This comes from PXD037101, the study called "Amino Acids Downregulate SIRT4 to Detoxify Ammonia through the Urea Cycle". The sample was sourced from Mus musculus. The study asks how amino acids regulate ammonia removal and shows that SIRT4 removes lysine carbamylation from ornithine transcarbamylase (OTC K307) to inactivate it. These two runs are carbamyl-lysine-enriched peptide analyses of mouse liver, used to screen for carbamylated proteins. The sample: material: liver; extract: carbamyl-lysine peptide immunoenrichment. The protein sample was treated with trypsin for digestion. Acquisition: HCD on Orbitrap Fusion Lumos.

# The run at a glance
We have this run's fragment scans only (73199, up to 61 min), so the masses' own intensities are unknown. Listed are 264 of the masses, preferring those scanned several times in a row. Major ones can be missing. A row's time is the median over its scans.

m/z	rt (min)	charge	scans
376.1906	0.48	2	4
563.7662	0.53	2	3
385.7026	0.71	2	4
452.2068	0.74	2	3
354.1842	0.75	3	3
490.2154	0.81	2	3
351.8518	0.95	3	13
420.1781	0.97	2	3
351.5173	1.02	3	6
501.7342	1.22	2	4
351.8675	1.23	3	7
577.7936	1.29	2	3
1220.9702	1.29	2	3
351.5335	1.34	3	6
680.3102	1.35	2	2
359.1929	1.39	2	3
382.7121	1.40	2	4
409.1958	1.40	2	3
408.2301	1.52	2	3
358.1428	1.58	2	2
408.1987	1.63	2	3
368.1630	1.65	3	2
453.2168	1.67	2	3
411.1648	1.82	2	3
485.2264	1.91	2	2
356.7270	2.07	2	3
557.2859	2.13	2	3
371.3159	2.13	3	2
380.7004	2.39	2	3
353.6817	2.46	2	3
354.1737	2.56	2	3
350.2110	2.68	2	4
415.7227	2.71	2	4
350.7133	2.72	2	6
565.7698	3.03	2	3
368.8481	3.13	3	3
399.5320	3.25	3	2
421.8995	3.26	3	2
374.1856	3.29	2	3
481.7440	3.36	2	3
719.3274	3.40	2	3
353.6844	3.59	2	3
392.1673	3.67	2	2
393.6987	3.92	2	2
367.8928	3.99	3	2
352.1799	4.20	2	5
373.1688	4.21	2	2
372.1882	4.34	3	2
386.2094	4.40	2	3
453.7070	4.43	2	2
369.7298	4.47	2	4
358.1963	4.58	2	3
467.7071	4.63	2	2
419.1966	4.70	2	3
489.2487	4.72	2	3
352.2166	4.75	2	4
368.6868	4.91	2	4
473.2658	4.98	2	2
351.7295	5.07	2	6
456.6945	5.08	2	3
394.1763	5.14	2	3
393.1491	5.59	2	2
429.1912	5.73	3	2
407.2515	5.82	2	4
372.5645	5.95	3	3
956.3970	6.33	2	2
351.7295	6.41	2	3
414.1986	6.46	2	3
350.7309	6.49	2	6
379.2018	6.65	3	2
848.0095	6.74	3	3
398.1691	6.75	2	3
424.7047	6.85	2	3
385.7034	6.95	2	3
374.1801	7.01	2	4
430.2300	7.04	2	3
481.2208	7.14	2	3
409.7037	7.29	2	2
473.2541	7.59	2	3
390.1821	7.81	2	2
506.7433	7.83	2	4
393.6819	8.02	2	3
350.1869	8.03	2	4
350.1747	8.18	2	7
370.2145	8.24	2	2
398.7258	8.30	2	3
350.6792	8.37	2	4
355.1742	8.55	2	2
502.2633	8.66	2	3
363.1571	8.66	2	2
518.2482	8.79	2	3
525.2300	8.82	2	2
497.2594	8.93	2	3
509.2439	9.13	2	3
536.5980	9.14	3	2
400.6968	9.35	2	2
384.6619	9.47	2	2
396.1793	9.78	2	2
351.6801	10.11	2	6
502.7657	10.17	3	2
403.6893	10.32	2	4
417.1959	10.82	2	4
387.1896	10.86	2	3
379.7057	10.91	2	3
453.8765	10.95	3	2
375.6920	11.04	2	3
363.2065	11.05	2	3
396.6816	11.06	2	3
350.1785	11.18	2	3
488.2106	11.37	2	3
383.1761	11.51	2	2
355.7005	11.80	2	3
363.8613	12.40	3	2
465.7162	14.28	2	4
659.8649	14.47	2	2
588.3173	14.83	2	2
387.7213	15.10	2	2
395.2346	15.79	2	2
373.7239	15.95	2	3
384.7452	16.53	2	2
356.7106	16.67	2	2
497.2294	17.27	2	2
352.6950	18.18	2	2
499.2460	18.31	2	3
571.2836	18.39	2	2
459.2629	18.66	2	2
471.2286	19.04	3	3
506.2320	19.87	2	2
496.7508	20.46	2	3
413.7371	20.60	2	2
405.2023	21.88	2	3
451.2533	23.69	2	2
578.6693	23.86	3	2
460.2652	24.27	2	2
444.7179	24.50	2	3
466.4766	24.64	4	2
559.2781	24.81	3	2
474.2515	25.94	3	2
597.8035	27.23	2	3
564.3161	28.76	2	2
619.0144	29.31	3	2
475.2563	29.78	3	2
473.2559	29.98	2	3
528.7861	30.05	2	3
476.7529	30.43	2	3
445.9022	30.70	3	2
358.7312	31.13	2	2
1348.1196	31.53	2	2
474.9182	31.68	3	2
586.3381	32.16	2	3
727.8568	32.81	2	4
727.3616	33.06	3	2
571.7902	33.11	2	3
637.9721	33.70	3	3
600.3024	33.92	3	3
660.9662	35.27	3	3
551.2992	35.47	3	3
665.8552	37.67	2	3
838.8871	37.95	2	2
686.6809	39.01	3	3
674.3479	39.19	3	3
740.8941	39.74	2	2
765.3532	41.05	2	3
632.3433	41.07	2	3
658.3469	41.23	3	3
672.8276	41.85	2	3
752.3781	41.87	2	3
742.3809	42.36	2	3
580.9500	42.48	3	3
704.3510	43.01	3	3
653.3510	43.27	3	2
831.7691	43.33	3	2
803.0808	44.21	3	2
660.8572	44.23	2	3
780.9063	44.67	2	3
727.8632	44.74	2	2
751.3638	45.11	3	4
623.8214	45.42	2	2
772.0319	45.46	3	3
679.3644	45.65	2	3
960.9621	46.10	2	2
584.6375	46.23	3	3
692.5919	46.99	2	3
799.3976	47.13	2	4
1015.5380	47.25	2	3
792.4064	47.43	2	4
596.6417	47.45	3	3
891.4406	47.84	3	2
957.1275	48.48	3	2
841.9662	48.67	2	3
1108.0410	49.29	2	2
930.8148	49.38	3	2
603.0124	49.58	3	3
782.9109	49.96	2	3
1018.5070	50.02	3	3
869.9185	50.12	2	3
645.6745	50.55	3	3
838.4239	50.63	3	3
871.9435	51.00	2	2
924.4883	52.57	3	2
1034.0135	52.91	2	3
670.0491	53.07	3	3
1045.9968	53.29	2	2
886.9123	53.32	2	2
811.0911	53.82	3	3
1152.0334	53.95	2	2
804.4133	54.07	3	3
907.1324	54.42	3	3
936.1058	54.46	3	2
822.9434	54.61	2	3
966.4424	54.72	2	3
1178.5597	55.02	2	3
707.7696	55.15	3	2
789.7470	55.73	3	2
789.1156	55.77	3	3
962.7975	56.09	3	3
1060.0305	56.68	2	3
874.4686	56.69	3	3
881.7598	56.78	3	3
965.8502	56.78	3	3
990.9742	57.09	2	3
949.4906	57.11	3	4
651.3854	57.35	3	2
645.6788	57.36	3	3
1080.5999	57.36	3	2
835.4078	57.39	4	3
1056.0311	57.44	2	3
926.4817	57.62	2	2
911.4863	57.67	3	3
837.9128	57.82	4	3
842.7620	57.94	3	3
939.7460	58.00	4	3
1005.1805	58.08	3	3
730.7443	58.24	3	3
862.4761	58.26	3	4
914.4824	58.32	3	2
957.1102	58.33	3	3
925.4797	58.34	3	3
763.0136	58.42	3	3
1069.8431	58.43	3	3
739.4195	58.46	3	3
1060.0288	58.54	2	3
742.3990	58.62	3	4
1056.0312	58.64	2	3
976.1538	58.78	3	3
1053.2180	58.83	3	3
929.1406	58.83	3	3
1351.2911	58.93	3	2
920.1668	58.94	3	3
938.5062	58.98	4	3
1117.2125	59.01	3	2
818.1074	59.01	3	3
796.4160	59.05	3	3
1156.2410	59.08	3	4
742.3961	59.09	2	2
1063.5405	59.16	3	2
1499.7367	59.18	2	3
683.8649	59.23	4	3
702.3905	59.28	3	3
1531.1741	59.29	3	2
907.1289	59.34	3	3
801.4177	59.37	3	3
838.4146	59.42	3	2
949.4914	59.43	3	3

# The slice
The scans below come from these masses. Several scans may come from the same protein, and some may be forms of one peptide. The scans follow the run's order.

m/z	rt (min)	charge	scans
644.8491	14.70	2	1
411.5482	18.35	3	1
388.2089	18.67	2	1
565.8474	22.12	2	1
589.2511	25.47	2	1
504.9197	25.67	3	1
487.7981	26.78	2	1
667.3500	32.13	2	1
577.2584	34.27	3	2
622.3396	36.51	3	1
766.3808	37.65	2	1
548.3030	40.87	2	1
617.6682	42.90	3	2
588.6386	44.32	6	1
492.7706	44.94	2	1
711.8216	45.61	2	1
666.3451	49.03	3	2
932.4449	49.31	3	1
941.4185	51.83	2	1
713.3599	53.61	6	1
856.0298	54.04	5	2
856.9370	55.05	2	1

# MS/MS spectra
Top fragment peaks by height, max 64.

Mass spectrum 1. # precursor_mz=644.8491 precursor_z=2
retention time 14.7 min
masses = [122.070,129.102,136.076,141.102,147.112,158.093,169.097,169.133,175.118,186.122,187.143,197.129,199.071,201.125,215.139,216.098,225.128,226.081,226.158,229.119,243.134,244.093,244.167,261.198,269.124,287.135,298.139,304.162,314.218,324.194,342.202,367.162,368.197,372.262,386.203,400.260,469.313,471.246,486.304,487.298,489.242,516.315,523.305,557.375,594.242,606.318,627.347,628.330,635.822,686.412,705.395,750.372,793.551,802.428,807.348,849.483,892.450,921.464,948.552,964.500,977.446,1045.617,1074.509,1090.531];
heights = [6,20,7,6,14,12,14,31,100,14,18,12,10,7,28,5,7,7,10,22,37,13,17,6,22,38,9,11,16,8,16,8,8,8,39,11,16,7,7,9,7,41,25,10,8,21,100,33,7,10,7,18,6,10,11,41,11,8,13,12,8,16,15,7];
Ions assigned:
147.112,y1 +K
244.167,y2 +P
372.262,y3 +K
557.375,y4 +K[Carbamidomethyl]
686.412,y5 +E
849.483,y6 +Y
948.552,y7 +V
1045.617,y8 +P
523.305,y8^2+
244.093,b2 +EN
129.102,y1-H2O
226.081,b2-H2O
216.098,a2
136.076,imm. Y
Putative peptide: ENPVYEK[Carbamidomethyl]KPK (confidence 0.70)

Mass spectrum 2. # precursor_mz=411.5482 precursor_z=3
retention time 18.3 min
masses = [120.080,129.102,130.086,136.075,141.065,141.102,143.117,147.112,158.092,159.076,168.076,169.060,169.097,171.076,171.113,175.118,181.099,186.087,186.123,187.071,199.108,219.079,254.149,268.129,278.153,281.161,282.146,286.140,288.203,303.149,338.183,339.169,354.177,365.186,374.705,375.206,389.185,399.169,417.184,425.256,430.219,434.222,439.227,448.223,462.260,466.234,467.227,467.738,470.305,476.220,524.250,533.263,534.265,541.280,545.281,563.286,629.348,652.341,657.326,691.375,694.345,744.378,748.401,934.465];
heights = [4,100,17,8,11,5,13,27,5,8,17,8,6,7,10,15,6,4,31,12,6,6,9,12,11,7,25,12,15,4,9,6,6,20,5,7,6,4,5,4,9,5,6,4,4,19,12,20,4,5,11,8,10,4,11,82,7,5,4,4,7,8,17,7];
Ions assigned:
147.112,y1 +K
278.153,y2 +M
365.186,y3 +S
466.234,y4 +T
563.286,y5 +P
282.146,y5^2+
691.375,y6 +K
748.401,y7 +G
374.705,y7^2+
439.227,y8^2+ +E
934.465,y9 +G
467.738,y9^2+
186.087,b2 +QG
129.102,y1-H2O
130.086,y1-NH3
448.223,y4-H2O
545.281,y5-H2O
430.219,y8-H2O^2+
168.076,b2-H2O
169.060,b2-NH3
281.161,b3-H2O
338.183,b4-H2O
339.169,b4-NH3
467.227,b5-H2O
524.250,b6-H2O
652.341,b7-H2O
375.206,b8-H2O^2+
158.092,a2
143.117,int(GL-CO)
159.076,int(GE-CO)
171.113,int(GL)
186.123,int(GK)
187.071,int(GE)
199.108,int(PT)
219.079,int(SM)
268.129,int(PTS-H2O)
286.140,int(PTS)
Putative peptide: QGLGEGKPTSMK (confidence 0.99)

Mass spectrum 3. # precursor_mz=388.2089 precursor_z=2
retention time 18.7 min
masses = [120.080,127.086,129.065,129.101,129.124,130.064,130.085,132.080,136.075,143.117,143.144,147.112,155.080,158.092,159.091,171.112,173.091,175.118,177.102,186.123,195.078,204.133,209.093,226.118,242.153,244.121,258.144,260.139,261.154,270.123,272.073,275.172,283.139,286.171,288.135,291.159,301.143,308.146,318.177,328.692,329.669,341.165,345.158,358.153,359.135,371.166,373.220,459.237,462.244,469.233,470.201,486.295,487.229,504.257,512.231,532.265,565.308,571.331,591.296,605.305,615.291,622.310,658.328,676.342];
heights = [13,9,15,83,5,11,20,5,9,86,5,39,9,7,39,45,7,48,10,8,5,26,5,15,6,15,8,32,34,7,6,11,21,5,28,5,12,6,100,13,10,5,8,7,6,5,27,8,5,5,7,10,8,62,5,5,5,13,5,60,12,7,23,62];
Ions assigned:
147.112,y1 +K
261.154,y2 +N
318.177,y3 +G
504.257,y4 +W
605.305,y5 +T
676.342,y6 +A
171.112,b2 +VA
129.101,y1-H2O
130.085,y1-NH3
487.229,y4-NH3
244.121,y4-NH3^2+
658.328,y6-H2O
329.669,y6-H2O^2+
143.117,a2
155.080,int(AT-H2O)
173.091,int(AT)
260.139,int(TW-CO)
270.123,int(TW-H2O)
288.135,int(TW)
345.158,int(TWG)
358.153,int(WGN)
159.091,imm. W
Putative peptide: VATWGNK (confidence 0.99)

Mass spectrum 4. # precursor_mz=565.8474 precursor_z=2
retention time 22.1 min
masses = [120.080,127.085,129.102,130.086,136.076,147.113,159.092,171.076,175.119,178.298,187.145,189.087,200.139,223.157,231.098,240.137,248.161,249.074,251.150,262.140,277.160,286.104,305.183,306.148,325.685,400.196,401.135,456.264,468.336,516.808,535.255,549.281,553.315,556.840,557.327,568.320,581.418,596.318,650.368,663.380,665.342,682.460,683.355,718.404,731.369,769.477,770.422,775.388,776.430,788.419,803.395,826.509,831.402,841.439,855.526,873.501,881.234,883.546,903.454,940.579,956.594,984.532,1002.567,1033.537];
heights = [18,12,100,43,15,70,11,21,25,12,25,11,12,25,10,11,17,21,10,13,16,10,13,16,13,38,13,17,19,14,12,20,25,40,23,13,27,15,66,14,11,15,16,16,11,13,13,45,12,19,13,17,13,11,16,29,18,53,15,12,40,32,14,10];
Ions assigned:
147.113,y1 +K
248.161,y2 +T
305.183,y3 +G
663.380,y7
468.336,b4
581.418,b5 +I
682.460,b6 +T
826.509,b8 +SG
883.546,b9 +G
129.102,y1-H2O
130.086,y1-NH3
956.594,y10-H2O
556.840,parent-H2O^2+
557.327,parent-NH3^2+
Putative peptide: RVVLITSGGTK (confidence 0.99)

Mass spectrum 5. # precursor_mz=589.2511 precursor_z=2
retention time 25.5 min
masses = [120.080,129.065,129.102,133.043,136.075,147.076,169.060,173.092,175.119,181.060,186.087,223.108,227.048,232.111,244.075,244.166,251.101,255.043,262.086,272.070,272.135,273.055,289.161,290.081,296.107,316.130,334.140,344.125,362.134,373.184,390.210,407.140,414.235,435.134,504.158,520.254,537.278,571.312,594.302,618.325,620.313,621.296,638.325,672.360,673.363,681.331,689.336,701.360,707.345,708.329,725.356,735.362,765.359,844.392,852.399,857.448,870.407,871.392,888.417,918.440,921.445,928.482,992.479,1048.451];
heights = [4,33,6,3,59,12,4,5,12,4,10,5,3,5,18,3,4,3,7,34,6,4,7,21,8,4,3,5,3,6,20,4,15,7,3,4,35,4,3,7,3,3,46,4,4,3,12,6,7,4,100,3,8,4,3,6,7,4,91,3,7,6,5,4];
Ions assigned:
175.119,y1 +R
289.161,y2 +N
390.210,y3 +T
537.278,y4 +F
638.325,y5 +T
725.356,y6 +S
888.417,y7 +Y
1048.451,y8 +C[Carbamidomethyl]
290.081,b2 +EC[Carbamidomethyl]
272.135,y2-NH3
373.184,y3-NH3
520.254,y4-NH3
620.313,y5-H2O
621.296,y5-NH3
707.345,y6-H2O
708.329,y6-NH3
870.407,y7-H2O
871.392,y7-NH3
272.070,b2-H2O
435.134,b3-H2O
262.086,a2
223.108,int(YS-CO)
251.101,int(YS)
120.080,imm. F
133.043,imm. C(cam)
136.075,imm. Y
Putative peptide: EC[Carbamidomethyl]YSTFTNR (confidence 0.99)

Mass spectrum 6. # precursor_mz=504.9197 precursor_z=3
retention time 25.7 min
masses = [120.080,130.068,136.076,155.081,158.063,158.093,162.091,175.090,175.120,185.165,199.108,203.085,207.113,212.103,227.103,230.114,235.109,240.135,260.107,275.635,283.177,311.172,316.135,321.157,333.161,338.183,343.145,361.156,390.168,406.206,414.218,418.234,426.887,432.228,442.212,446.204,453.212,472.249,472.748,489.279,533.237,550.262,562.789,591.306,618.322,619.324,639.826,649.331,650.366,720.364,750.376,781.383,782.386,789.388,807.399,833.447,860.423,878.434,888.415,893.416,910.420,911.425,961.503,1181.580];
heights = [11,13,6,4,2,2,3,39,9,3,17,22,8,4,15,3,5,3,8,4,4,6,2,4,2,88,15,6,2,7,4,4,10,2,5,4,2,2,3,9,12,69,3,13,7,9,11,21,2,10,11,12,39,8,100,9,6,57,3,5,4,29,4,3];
Ions assigned:
175.120,y1 +R
406.206,y4 +SSG
720.364,y6 +EK[Carbamidomethyl]
833.447,y7 +I
961.503,y8 +Q
562.789,y9^2+ +Y
1181.580,y10 +G
591.306,y10^2+
639.826,y11^2+ +P
426.887,y11^3+
235.109,b2 +FS
158.093,y1-NH3
472.249,y8-H2O^2+
472.748,y8-NH3^2+
207.113,a2
120.080,imm. F
136.076,imm. Y
Putative peptide: FSPGYQIEK[Carbamidomethyl]SSGR (confidence 0.40)

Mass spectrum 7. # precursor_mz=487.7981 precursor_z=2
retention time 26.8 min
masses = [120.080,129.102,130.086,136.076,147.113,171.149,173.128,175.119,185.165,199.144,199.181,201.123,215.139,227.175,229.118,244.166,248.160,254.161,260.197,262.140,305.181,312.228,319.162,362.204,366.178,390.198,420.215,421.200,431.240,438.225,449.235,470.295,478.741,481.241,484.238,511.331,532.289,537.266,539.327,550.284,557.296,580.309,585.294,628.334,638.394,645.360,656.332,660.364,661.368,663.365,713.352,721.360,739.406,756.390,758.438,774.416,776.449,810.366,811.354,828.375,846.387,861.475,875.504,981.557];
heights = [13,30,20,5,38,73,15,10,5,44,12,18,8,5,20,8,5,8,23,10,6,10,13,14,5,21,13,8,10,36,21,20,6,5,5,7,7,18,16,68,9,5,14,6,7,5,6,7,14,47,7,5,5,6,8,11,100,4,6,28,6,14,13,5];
Relative to scan 4, this peptide measures about 156.10 Da lighter. Shared peaks include scan 4's y1, y2, y3 and y7. Shifted by that mass: scan 4's b4 to 312.228 (b3 here).
Ions assigned:
147.113,y1 +K
248.160,y2 +T
305.181,y3 +G
362.204,y4 +G
449.235,y5 +S
550.284,y6 +T
663.365,y7 +I
776.449,y8 +L
199.144,b2 +VV
312.228,b3 +L
129.102,y1-H2O
130.086,y1-NH3
645.360,y7-H2O
758.438,y8-H2O
171.149,a2
199.181,int(LI-CO)
215.139,int(IT)
227.175,int(LI)
Putative peptide: VVLITSGGTK (confidence 0.99)

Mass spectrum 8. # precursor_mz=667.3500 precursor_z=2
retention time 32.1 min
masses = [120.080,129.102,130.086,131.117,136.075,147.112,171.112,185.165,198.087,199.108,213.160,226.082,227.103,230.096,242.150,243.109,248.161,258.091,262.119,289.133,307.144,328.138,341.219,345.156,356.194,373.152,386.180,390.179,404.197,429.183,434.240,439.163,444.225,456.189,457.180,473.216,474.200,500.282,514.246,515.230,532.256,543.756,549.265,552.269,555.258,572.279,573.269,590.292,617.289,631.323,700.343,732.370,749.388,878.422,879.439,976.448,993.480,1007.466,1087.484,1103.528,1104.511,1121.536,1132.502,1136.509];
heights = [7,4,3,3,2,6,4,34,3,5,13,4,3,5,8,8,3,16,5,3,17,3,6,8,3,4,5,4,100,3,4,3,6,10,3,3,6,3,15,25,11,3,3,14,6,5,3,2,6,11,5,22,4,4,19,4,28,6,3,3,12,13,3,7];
Ions assigned:
147.112,y1 +K
307.144,y2 +C[Carbamidomethyl]
404.197,y3 +P
532.256,y4 +Q
631.323,y5 +V
732.370,y6 +T
879.439,y7 +F
993.480,y8 +N
1121.536,y9 +Q
213.160,b2 +VL
341.219,b3 +Q
129.102,y1-H2O
130.086,y1-NH3
289.133,y2-H2O
514.246,y4-H2O
515.230,y4-NH3
976.448,y8-NH3
1103.528,y9-H2O
1104.511,y9-NH3
552.269,y9-H2O^2+
185.165,a2
230.096,int(PC[Carbamidomethyl]-CO)
242.150,int(LQ)
243.109,int(QN)
258.091,int(PC[Carbamidomethyl])
262.119,int(NF)
356.194,int(LQN)
390.179,int(QNF)
120.080,imm. F
Putative peptide: VLQNFTVQPC[Carbamidomethyl]K (confidence 0.99)
Probably co-isolated: TPEEESIDWTK, charge 2, m/z 667.81; its peaks: b2 199.108, y2 248.161, y3 434.240, y4 549.265, y6 749.388, y7 878.422, y8 1007.466, y9 1136.509

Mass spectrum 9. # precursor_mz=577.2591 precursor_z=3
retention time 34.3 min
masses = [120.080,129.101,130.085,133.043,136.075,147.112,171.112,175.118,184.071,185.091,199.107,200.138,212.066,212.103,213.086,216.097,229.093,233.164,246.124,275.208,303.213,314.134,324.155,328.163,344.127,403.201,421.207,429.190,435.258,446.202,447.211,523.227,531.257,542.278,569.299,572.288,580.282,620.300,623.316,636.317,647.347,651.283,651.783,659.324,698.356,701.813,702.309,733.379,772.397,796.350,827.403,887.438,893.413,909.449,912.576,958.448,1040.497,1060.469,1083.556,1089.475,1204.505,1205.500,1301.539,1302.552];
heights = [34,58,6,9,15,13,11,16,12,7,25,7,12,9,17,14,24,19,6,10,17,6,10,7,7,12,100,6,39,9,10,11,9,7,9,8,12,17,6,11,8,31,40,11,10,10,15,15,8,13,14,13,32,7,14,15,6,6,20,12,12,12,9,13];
Ions assigned:
147.112,y1 +K
275.208,y2 +K
698.356,y5 +EMY
827.403,y6 +E
958.448,y7 +M
1089.475,y8 +M
1204.505,y9 +D
1301.539,y10 +P
651.283,y10^2+
701.813,y11^2+ +T
229.093,b2 +NN
328.163,b3 +V
129.101,y1-H2O
130.085,y1-NH3
212.066,b2-NH3
314.134,int(TPD)
344.127,int(PDM)
136.075,imm. Y
651.783,y10^2+ M+1
702.309,y11^2+ M+1
1205.500,y9 M+1
1302.552,y10 M+1
Putative peptide: NNVTPDMMEEMYKK (confidence 0.99)

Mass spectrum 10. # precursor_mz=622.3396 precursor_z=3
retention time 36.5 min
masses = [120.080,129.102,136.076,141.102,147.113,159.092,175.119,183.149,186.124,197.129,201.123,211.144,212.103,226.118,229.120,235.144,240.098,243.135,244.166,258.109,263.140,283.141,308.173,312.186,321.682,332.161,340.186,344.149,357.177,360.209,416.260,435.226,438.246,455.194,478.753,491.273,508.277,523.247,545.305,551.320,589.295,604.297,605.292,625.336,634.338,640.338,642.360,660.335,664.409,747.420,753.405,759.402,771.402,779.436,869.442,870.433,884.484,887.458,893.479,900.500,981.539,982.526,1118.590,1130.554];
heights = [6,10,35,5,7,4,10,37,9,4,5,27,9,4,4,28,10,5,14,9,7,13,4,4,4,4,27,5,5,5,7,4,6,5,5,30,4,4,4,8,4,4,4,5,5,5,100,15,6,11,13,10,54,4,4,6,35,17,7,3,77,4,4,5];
Ions assigned:
147.113,y1 +K
244.166,y2 +P
438.246,y4 +GH
551.320,y5 +L
664.409,y6 +L
779.436,y7 +D
893.479,y8 +N
1118.590,y10 +PQ
263.140,b2 +VY
634.338,b4 +K[Carbamidomethyl]W
747.420,b5 +L
129.102,y1-H2O
235.144,a2
136.076,imm. Y
159.092,imm. W
Putative peptide: VYK[Carbamidomethyl]WLPQNDLLGHPK (confidence 0.70)

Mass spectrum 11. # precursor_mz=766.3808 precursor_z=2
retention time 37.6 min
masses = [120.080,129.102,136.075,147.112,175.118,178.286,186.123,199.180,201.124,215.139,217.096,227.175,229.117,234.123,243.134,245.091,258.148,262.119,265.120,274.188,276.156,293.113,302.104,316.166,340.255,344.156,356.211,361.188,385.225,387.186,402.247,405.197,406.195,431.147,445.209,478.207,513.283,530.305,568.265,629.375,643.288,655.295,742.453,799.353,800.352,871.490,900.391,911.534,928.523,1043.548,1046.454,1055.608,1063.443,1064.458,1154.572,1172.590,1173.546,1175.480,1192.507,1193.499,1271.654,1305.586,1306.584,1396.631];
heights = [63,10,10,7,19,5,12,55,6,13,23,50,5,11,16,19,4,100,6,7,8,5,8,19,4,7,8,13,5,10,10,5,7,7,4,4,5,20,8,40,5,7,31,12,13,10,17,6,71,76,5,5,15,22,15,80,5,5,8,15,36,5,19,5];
Ions assigned:
147.112,y1 +K
276.156,y2 +E
405.197,y3 +E
568.265,y4 +Y
655.295,y5 +S
799.353,y7 +GS
900.391,y8 +T
1063.443,y9 +Y
1192.507,y10 +E
1305.586,y11 +L
227.175,b2 +LL
340.255,b3 +L
129.102,y1-H2O
258.148,y2-H2O
387.186,y3-H2O
1175.480,y10-NH3
199.180,a2
406.195,int(LEY)
136.075,imm. Y
Putative peptide: LLLEYTGSSYEEK (confidence 0.99)

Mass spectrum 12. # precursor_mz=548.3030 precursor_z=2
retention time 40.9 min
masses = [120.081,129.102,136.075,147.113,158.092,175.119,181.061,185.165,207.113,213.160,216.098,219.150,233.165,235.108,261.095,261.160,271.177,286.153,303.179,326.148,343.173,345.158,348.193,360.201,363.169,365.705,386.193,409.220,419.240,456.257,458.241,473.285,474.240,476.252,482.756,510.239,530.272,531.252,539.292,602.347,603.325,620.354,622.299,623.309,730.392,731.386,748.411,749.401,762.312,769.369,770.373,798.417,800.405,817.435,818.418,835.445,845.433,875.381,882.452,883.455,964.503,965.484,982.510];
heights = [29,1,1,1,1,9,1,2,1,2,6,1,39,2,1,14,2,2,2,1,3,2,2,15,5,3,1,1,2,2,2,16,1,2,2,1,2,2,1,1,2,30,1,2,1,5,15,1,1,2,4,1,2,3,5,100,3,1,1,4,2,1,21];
Ions assigned:
175.119,y1 +R
303.179,y2 +Q
360.201,y3 +G
473.285,y4 +L
620.354,y5 +F
748.411,y6 +Q
835.445,y7 +S
982.510,y8 +F
261.160,b2 +LF
348.193,b3 +S
476.252,b4 +Q
158.092,y1-NH3
286.153,y2-NH3
343.173,y3-NH3
456.257,y4-NH3
603.325,y5-NH3
731.386,y6-NH3
817.435,y7-H2O
818.418,y7-NH3
409.220,y7-H2O^2+
964.503,y8-H2O
965.484,y8-NH3
482.756,y8-H2O^2+
458.241,b4-H2O
233.165,a2
539.292,parent-H2O^2+
207.113,int(FS-CO)
216.098,int(SQ)
235.108,int(FS)
345.158,int(FSQ-H2O)
363.169,int(FSQ)
510.239,int(FSQF)
120.081,imm. F
Putative peptide: LFSQFLGQR (confidence 0.99)

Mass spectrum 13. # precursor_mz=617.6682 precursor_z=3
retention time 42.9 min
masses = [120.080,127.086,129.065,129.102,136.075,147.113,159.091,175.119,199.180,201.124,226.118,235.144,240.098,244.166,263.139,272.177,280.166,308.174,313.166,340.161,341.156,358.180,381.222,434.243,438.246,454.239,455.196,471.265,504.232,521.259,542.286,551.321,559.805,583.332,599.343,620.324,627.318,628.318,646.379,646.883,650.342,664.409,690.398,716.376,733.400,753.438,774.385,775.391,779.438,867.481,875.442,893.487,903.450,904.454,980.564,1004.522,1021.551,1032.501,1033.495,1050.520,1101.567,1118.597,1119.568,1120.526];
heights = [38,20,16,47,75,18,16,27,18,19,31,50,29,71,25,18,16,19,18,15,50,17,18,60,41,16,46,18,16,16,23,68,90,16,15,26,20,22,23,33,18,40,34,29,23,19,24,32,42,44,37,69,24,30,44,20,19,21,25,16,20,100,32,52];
Ions assigned:
147.113,y1 +K
244.166,y2 +P
381.222,y3 +H
438.246,y4 +G
551.321,y5 +L
664.409,y6 +L
779.438,y7 +D
893.487,y8 +N
1021.551,y9 +Q
1118.597,y10 +P
559.805,y10^2+
263.139,b2 +VY
434.243,b3 +K[Carbamyl]
620.324,b4 +W
733.400,b5 +L
129.102,y1-H2O
1004.522,y9-NH3
1101.567,y10-NH3
716.376,b5-NH3
235.144,a2
226.118,int(PQ)
308.174,int(LGH)
340.161,int(PQN)
136.075,imm. Y
159.091,imm. W
Putative peptide: VYK[Carbamyl]WLPQNDLLGHPK (confidence 0.85) / [Carbamyl]-VYKWLPQNDLLGHPK (confidence 0.05)

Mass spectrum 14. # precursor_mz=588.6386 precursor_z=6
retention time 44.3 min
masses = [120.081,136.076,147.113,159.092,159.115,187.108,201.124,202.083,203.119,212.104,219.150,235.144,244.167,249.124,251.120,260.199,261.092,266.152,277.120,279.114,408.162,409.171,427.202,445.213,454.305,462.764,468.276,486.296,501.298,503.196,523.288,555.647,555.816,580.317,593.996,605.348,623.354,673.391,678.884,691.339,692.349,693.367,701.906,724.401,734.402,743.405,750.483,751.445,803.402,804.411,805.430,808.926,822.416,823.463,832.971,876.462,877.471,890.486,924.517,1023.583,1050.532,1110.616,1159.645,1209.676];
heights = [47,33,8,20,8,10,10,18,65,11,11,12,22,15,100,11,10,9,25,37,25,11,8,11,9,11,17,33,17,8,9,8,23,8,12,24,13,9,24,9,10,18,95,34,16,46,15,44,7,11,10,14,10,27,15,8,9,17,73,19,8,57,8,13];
Ions assigned:
147.113,y1 +K
244.167,y2 +P
454.305,y4 +PL
750.483,y7 +PAK
673.391,y12^2+
701.906,y13^2+ +G
468.276,y13^3+
751.445,y14^2+ +V
501.298,y14^3+
832.971,y15^2+ +Y
555.647,y15^3+
890.486,y16^2+ +D
593.996,y16^3+
202.083,b2 +SN
503.196,b4 +WD
523.288,int(PTLPN)
120.081,imm. F
136.076,imm. Y
159.092,imm. W
Putative peptide: SNWDLEFPHPTLPNVDYVGGLHC[Carbamidomethyl]KPAKPLPK (confidence 0.90)

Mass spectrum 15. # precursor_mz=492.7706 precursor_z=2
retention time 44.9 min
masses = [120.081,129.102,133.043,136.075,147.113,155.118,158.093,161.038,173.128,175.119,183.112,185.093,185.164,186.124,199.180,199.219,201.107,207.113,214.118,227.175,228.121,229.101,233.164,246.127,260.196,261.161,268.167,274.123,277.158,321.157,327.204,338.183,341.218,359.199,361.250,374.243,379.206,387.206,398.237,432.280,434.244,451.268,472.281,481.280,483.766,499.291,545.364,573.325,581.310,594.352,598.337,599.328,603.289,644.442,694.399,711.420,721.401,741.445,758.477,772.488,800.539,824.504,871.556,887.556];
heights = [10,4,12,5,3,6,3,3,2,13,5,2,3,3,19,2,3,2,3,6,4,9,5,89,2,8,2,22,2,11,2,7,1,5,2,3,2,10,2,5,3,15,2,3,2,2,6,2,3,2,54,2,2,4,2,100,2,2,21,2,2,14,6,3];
Ions assigned:
175.119,y1 +R
338.183,y2 +Y
451.268,y3 +I
598.337,y4 +F
711.420,y5 +L
824.504,y6 +L
274.123,b2 +C[Carbamidomethyl]L
387.206,b3 +L
158.093,y1-NH3
321.157,y2-NH3
434.244,y3-NH3
581.310,y4-NH3
694.399,y5-NH3
133.043,a1
246.127,a2
483.766,parent-H2O^2+
199.180,int(LL-CO)
227.175,int(LL)
233.164,int(LF-CO)
261.161,int(LF)
374.243,int(LLF)
120.081,imm. F
136.075,imm. Y
Putative peptide: C[Carbamidomethyl]LLFIYR (confidence 0.99)

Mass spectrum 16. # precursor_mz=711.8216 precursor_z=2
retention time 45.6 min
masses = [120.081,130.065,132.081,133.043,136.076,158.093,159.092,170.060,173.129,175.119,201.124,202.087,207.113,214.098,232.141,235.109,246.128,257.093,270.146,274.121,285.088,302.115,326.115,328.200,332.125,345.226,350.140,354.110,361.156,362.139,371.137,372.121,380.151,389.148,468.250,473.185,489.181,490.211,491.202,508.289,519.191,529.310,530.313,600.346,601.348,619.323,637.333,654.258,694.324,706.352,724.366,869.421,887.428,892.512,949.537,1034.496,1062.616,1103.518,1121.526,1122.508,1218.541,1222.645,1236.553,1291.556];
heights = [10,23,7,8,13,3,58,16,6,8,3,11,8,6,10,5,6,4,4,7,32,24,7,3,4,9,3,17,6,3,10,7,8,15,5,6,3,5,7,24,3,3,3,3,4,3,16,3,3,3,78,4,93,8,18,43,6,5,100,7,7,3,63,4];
Ions assigned:
175.119,y1 +R
232.141,y2 +G
345.226,y3 +L
508.289,y4 +Y
637.333,y5 +E
724.366,y6 +S
887.428,y7 +Y
1034.496,y8 +F
1121.526,y9 +S
1236.553,y10 +D
302.115,b2 +WD
389.148,b3 +S
158.093,y1-NH3
328.200,y3-NH3
619.323,y5-H2O
706.352,y6-H2O
869.421,y7-H2O
1103.518,y9-H2O
1218.541,y10-H2O
371.137,b3-H2O
274.121,a2
361.156,a3
207.113,int(SF-CO)
235.109,int(SF)
120.081,imm. F
136.076,imm. Y
159.092,imm. W
Putative peptide: WDSFYSEYLGR (confidence 0.99)

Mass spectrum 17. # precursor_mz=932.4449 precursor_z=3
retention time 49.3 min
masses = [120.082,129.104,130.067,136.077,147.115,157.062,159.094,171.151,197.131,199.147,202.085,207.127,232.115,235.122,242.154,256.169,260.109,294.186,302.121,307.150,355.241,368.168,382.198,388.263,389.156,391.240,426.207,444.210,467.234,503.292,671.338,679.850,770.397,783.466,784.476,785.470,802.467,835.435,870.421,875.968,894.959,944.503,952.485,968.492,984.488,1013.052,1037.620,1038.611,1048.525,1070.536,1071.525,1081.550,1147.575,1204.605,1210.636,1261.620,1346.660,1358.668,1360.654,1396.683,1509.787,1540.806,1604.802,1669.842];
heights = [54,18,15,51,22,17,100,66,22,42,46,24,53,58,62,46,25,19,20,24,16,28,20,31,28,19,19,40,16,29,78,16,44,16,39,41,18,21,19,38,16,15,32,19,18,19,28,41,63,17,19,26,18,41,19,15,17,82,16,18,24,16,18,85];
Against scan 14, this peptide measures about 731.48 Da lighter. The peaks in common include that scan's b2 and y1. Moved by the same mass, divided by the ion's charge: scan 14's y15^2+ to 467.234 (y8^2+ here).
Ions assigned:
147.115,y1 +K
307.150,y2 +C[Carbamidomethyl]
444.210,y3 +H
671.338,y6 +GGL
770.397,y7 +V
467.234,y8^2+ +Y
1147.575,y10 +VD
1261.620,y11 +N
1358.668,y12 +P
679.850,y12^2+
1669.842,y15 +PTL
835.435,y15^2+
952.485,y17^2+ +PH
1204.605,y21^2+
202.085,b2 +SN
129.104,y1-H2O
894.959,y16-H2O^2+
1081.550,y19-H2O^2+
426.207,int(PNVD)
120.082,imm. F
136.077,imm. Y
159.094,imm. W
Putative peptide: SNWDLEFPHPTLPNVDYVGGLHC[Carbamidomethyl]K (confidence 0.99)

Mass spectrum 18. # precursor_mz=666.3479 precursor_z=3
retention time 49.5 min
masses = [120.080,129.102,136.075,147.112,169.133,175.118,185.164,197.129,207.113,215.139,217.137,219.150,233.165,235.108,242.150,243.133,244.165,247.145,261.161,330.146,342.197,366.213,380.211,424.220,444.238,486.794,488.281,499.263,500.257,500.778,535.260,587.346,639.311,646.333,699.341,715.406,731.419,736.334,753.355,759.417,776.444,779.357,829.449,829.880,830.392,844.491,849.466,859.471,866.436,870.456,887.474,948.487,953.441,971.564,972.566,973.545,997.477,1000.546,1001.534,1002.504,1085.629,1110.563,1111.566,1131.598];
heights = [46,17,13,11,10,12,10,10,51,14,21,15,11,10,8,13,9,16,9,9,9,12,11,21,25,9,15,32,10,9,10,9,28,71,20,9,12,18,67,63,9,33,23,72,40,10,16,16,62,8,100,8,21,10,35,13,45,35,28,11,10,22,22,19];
Ions assigned:
147.112,y1 +K
424.220,y3 +NY
639.311,y5 +SQ
753.355,y6 +N
866.436,y7 +I
997.477,y8 +M
1110.563,y9 +L
499.263,b4
646.333,b5 +F
759.417,b6 +L
380.211,b6^2+
887.474,b7 +Q
444.238,b7^2+
1000.546,b8 +L
500.778,b8^2+
1131.598,b9 +M
129.102,y1-H2O
736.334,y6-NH3
870.456,b7-NH3
731.419,a6
972.566,a8
233.165,int(FL-CO)
242.150,int(LQ)
261.161,int(FL)
120.080,imm. F
136.075,imm. Y
1111.566,y9 M+1
Putative peptide: QRVDFLQLMINSQNYK (confidence 0.99)

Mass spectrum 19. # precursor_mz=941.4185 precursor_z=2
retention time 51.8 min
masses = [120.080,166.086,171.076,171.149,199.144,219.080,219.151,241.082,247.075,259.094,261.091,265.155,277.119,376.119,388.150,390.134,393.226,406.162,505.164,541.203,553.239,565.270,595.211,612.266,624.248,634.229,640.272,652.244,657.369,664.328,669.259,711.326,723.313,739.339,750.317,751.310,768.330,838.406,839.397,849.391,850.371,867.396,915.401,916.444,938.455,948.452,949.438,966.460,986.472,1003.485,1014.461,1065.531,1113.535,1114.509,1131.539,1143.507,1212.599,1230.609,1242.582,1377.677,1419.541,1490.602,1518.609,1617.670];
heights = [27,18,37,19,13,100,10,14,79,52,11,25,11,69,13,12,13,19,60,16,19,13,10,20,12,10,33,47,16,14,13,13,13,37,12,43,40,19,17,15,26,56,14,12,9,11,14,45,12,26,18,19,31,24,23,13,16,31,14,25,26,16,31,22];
Ions assigned:
166.086,y1 +F
265.155,y2 +V
657.369,y6
916.444,y9 +SGD
1003.485,y10 +S
1131.539,y11 +Q
1230.609,y12 +V
1377.677,y13 +F
247.075,b2 +DM
376.119,b3 +E
505.164,b4 +E
1419.541,b13
1518.609,b14 +V
1617.670,b15 +V
1113.535,y11-H2O
1114.509,y11-NH3
1212.599,y12-H2O
850.371,b16-NH3^2+
219.080,a2
171.149,int(VV-CO)
199.144,int(VV)
241.082,int(EE-H2O)
259.094,int(EE)
261.091,int(ME)
277.119,int(EF)
388.150,int(EEF-H2O)
390.134,int(MEE)
393.226,int(HGVV)
406.162,int(EEF)
120.080,imm. F
Putative peptide: DMEEFVQSSGDHGVVVF (confidence 0.99)

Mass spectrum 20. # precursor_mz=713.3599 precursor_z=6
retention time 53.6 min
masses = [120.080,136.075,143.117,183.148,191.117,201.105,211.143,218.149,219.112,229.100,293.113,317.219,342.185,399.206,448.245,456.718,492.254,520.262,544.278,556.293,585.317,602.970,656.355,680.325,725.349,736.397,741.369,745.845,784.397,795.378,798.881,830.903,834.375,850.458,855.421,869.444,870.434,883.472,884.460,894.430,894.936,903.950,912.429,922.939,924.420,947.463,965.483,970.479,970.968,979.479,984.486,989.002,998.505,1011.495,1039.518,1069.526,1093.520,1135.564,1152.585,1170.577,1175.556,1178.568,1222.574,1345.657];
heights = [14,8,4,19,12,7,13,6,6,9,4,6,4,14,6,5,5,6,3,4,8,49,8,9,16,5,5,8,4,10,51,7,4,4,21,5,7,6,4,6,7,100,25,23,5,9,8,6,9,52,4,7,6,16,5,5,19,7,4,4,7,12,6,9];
Ions assigned:
218.149,y2 +AK
317.219,y3 +V
585.317,y5 +HM
656.355,y6 +A
883.472,y8 +NI
998.505,y9 +D
1135.564,y10 +H
725.349,y13^2+ +GEQ
798.881,y14^2+ +F
903.950,y16^2+ +PL
602.970,y16^3+
989.002,y18^2+ +GI
219.112,b2 +AF
556.293,b5 +VTH
741.369,b8 +GGA
912.429,b10 +NG
456.718,b10^2+
1011.495,b11 +V
894.430,b17^2+
922.939,b18^2+ +G
979.479,b19^2+ +I
1093.520,b21^2+ +PM
1178.568,b23^2+ +IG
894.936,y16-H2O^2+
201.105,b2-H2O
970.479,b19-H2O^2+
970.968,b19-NH3^2+
191.117,a2
183.148,int(IP-CO)
211.143,int(IP)
229.100,int(PM)
293.113,int(YE)
342.185,int(IPM)
399.206,int(GIPM)
544.278,int(PLFGE)
120.080,imm. F
136.075,imm. Y
Putative peptide: AFVTHGGANGVYEAIYHGIPMIGIPLFGEQHDNIAHMVAK (confidence 0.99)

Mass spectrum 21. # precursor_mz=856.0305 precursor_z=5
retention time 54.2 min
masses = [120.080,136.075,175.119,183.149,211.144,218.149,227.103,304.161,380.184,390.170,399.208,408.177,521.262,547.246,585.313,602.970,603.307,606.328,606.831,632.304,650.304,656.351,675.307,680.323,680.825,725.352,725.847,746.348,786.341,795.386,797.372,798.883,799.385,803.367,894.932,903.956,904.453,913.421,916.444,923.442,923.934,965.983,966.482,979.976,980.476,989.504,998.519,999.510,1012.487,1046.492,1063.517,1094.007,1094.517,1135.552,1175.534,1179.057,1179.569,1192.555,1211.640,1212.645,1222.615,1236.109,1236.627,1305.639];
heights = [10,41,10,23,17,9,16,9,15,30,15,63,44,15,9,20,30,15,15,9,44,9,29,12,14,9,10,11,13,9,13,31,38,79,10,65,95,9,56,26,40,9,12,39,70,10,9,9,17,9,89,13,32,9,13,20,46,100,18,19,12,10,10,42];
Compared with scan 20, this peptide measures about 1.00 Da heavier. The peaks in common include that scan's y5, y6, y9, y10, y13^2+, y14^2+, y16^2+ and y16^3+. Shifted by that mass, divided by the ion's charge: that scan's b10 to 913.421, b11 to 1012.487, b17^2+ to 894.932, b18^2+ to 923.442, b19^2+ to 979.976.
Ions assigned:
218.149,y2 +AK
585.313,y5 +HMV
656.351,y6 +A
998.519,y9 +DNI
1135.552,y10 +H
725.352,y13^2+ +GEQ
798.883,y14^2+ +F
903.956,y16^2+ +PL
602.970,y16^3+
913.421,b10
1012.487,b11 +V
1175.534,b12 +Y
894.932,b17^2+
923.442,b18^2+ +G
979.976,b19^2+ +I
1094.007,b21^2+ +PM
1179.057,b23^2+ +IG
980.476,y18-NH3^2+
1236.109,y23-NH3^2+
399.208,int(GIPM)
120.080,imm. F
136.075,imm. Y
603.307,y16^3+ M+1
725.847,y13^2+ M+1
799.385,y14^2+ M+1
904.453,y16^2+ M+1
1094.517,b21^2+ M+1
Putative peptide: AFVTHGGAN[Deamidated]GVYEAIYHGIPMIGIPLFGEQHDNIAHMVAK (confidence 0.75)

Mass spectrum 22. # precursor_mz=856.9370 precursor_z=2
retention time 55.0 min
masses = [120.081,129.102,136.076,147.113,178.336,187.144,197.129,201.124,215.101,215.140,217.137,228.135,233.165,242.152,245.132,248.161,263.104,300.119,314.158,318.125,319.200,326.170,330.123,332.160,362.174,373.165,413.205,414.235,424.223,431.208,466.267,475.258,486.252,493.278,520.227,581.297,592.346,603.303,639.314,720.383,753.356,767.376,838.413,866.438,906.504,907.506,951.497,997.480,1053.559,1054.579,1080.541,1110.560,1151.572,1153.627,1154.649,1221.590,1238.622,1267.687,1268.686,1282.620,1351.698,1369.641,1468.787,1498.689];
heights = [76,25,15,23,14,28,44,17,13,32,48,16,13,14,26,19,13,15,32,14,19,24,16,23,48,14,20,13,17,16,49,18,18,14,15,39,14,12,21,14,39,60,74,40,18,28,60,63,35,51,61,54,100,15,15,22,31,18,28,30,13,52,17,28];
Relative to scan 18, the neutral mass is about 284.16 Da lighter. Recurring here: that scan's y1, y3, y5, y6, y7, y8 and y9. Shifted by that mass: that scan's b4 to 215.101 (b2 here), b5 to 362.174 (b3 here), b6 to 475.258 (b4 here), b7 to 603.303 (b5 here).
Ions assigned:
147.113,y1 +K
424.223,y3 +NY
639.314,y5 +SQ
753.356,y6 +N
866.438,y7 +I
997.480,y8 +M
1110.560,y9 +L
1238.622,y10 +Q
1351.698,y11 +L
215.101,b2 +VD
362.174,b3 +F
475.258,b4 +L
603.303,b5 +Q
129.102,y1-H2O
1221.590,y10-NH3
120.081,imm. F
136.076,imm. Y
Putative peptide: VDFLQLMINSQNYK (confidence 0.99)

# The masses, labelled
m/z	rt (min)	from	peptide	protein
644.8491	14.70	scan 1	ENPVYEK[Carbamidomethyl]KPK (uncertain)	Rpl5, if the peptide is right
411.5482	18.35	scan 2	QGLGEGKPTSMK	Cyp3a13
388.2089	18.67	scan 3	VATWGNK	Gstm4
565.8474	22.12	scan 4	RVVLITSGGTK	Ppcs
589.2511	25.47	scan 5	EC[Carbamidomethyl]YSTFTNR	Cyp3a13
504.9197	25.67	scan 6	FSPGYQIEK[Carbamidomethyl]SSGR (only a guess)	Ugt2b17, if the peptide is right
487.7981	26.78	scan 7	VVLITSGGTK	Ppcs
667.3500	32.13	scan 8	VLQNFTVQPC[Carbamidomethyl]K	Cyp3a13
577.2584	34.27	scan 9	NNVTPDMMEEMYKK	Rpl5
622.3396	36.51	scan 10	VYK[Carbamidomethyl]WLPQNDLLGHPK (uncertain)	Ugt2b17, if the peptide is right
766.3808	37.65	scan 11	LLLEYTGSSYEEK	Gstm4
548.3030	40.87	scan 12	LFSQFLGQR	Gstm4
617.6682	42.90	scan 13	VYK[Carbamyl]WLPQNDLLGHPK (site uncertain)	Ugt2b17
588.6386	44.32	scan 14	SNWDLEFPHPTLPNVDYVGGLHC[Carbamidomethyl]KPAKPLPK	Ugt2b17
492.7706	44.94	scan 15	C[Carbamidomethyl]LLFIYR	Ugt2b17
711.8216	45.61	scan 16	WDSFYSEYLGR	Ugt2b17
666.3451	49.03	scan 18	QRVDFLQLMINSQNYK	Cyp3a13
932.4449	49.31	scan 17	SNWDLEFPHPTLPNVDYVGGLHC[Carbamidomethyl]K	Ugt2b17
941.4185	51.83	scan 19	DMEEFVQSSGDHGVVVF	Ugt2b17
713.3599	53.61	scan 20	AFVTHGGANGVYEAIYHGIPMIGIPLFGEQHDNIAHMVAK	Ugt2b17
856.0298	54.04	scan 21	AFVTHGGAN[Deamidated]GVYEAIYHGIPMIGIPLFGEQHDNIAHMVAK (uncertain)	Ugt2b17, if the peptide is right
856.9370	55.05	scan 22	VDFLQLMINSQNYK	Cyp3a13

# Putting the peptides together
- Scans 2, 5, 8, 18 and 22: 5 peptides of Cytochrome P450 3A13 (Cyp3a13, Q64464). These scans cover residues 97-105, 162-173, 267-282 and 459-469 of its 503 residues.
- Scans 3, 11 and 12: 3 peptides of Glutathione S-transferase Mu 4 (Gstm4, Q8R5I6). These scans cover residues 19-31, 137-145 and 212-218 of its 218 residues.
- Scans 4 and 7: 2 peptides of Phosphopantothenate--cysteine ligase (Ppcs, Q8VDG5). These scans cover residues 36-46 of its 311 residues.
- Scans 13, 14, 15, 16, 17, 19 and 20: 7 peptides of UDP-glucuronosyltransferase 2B17 (Ugt2b17, P17717). These scans cover residues 233-243, 261-308, 354-368, 371-410 and 512-518 of its 530 residues. Scans 6, 10 and 21 may belong here too.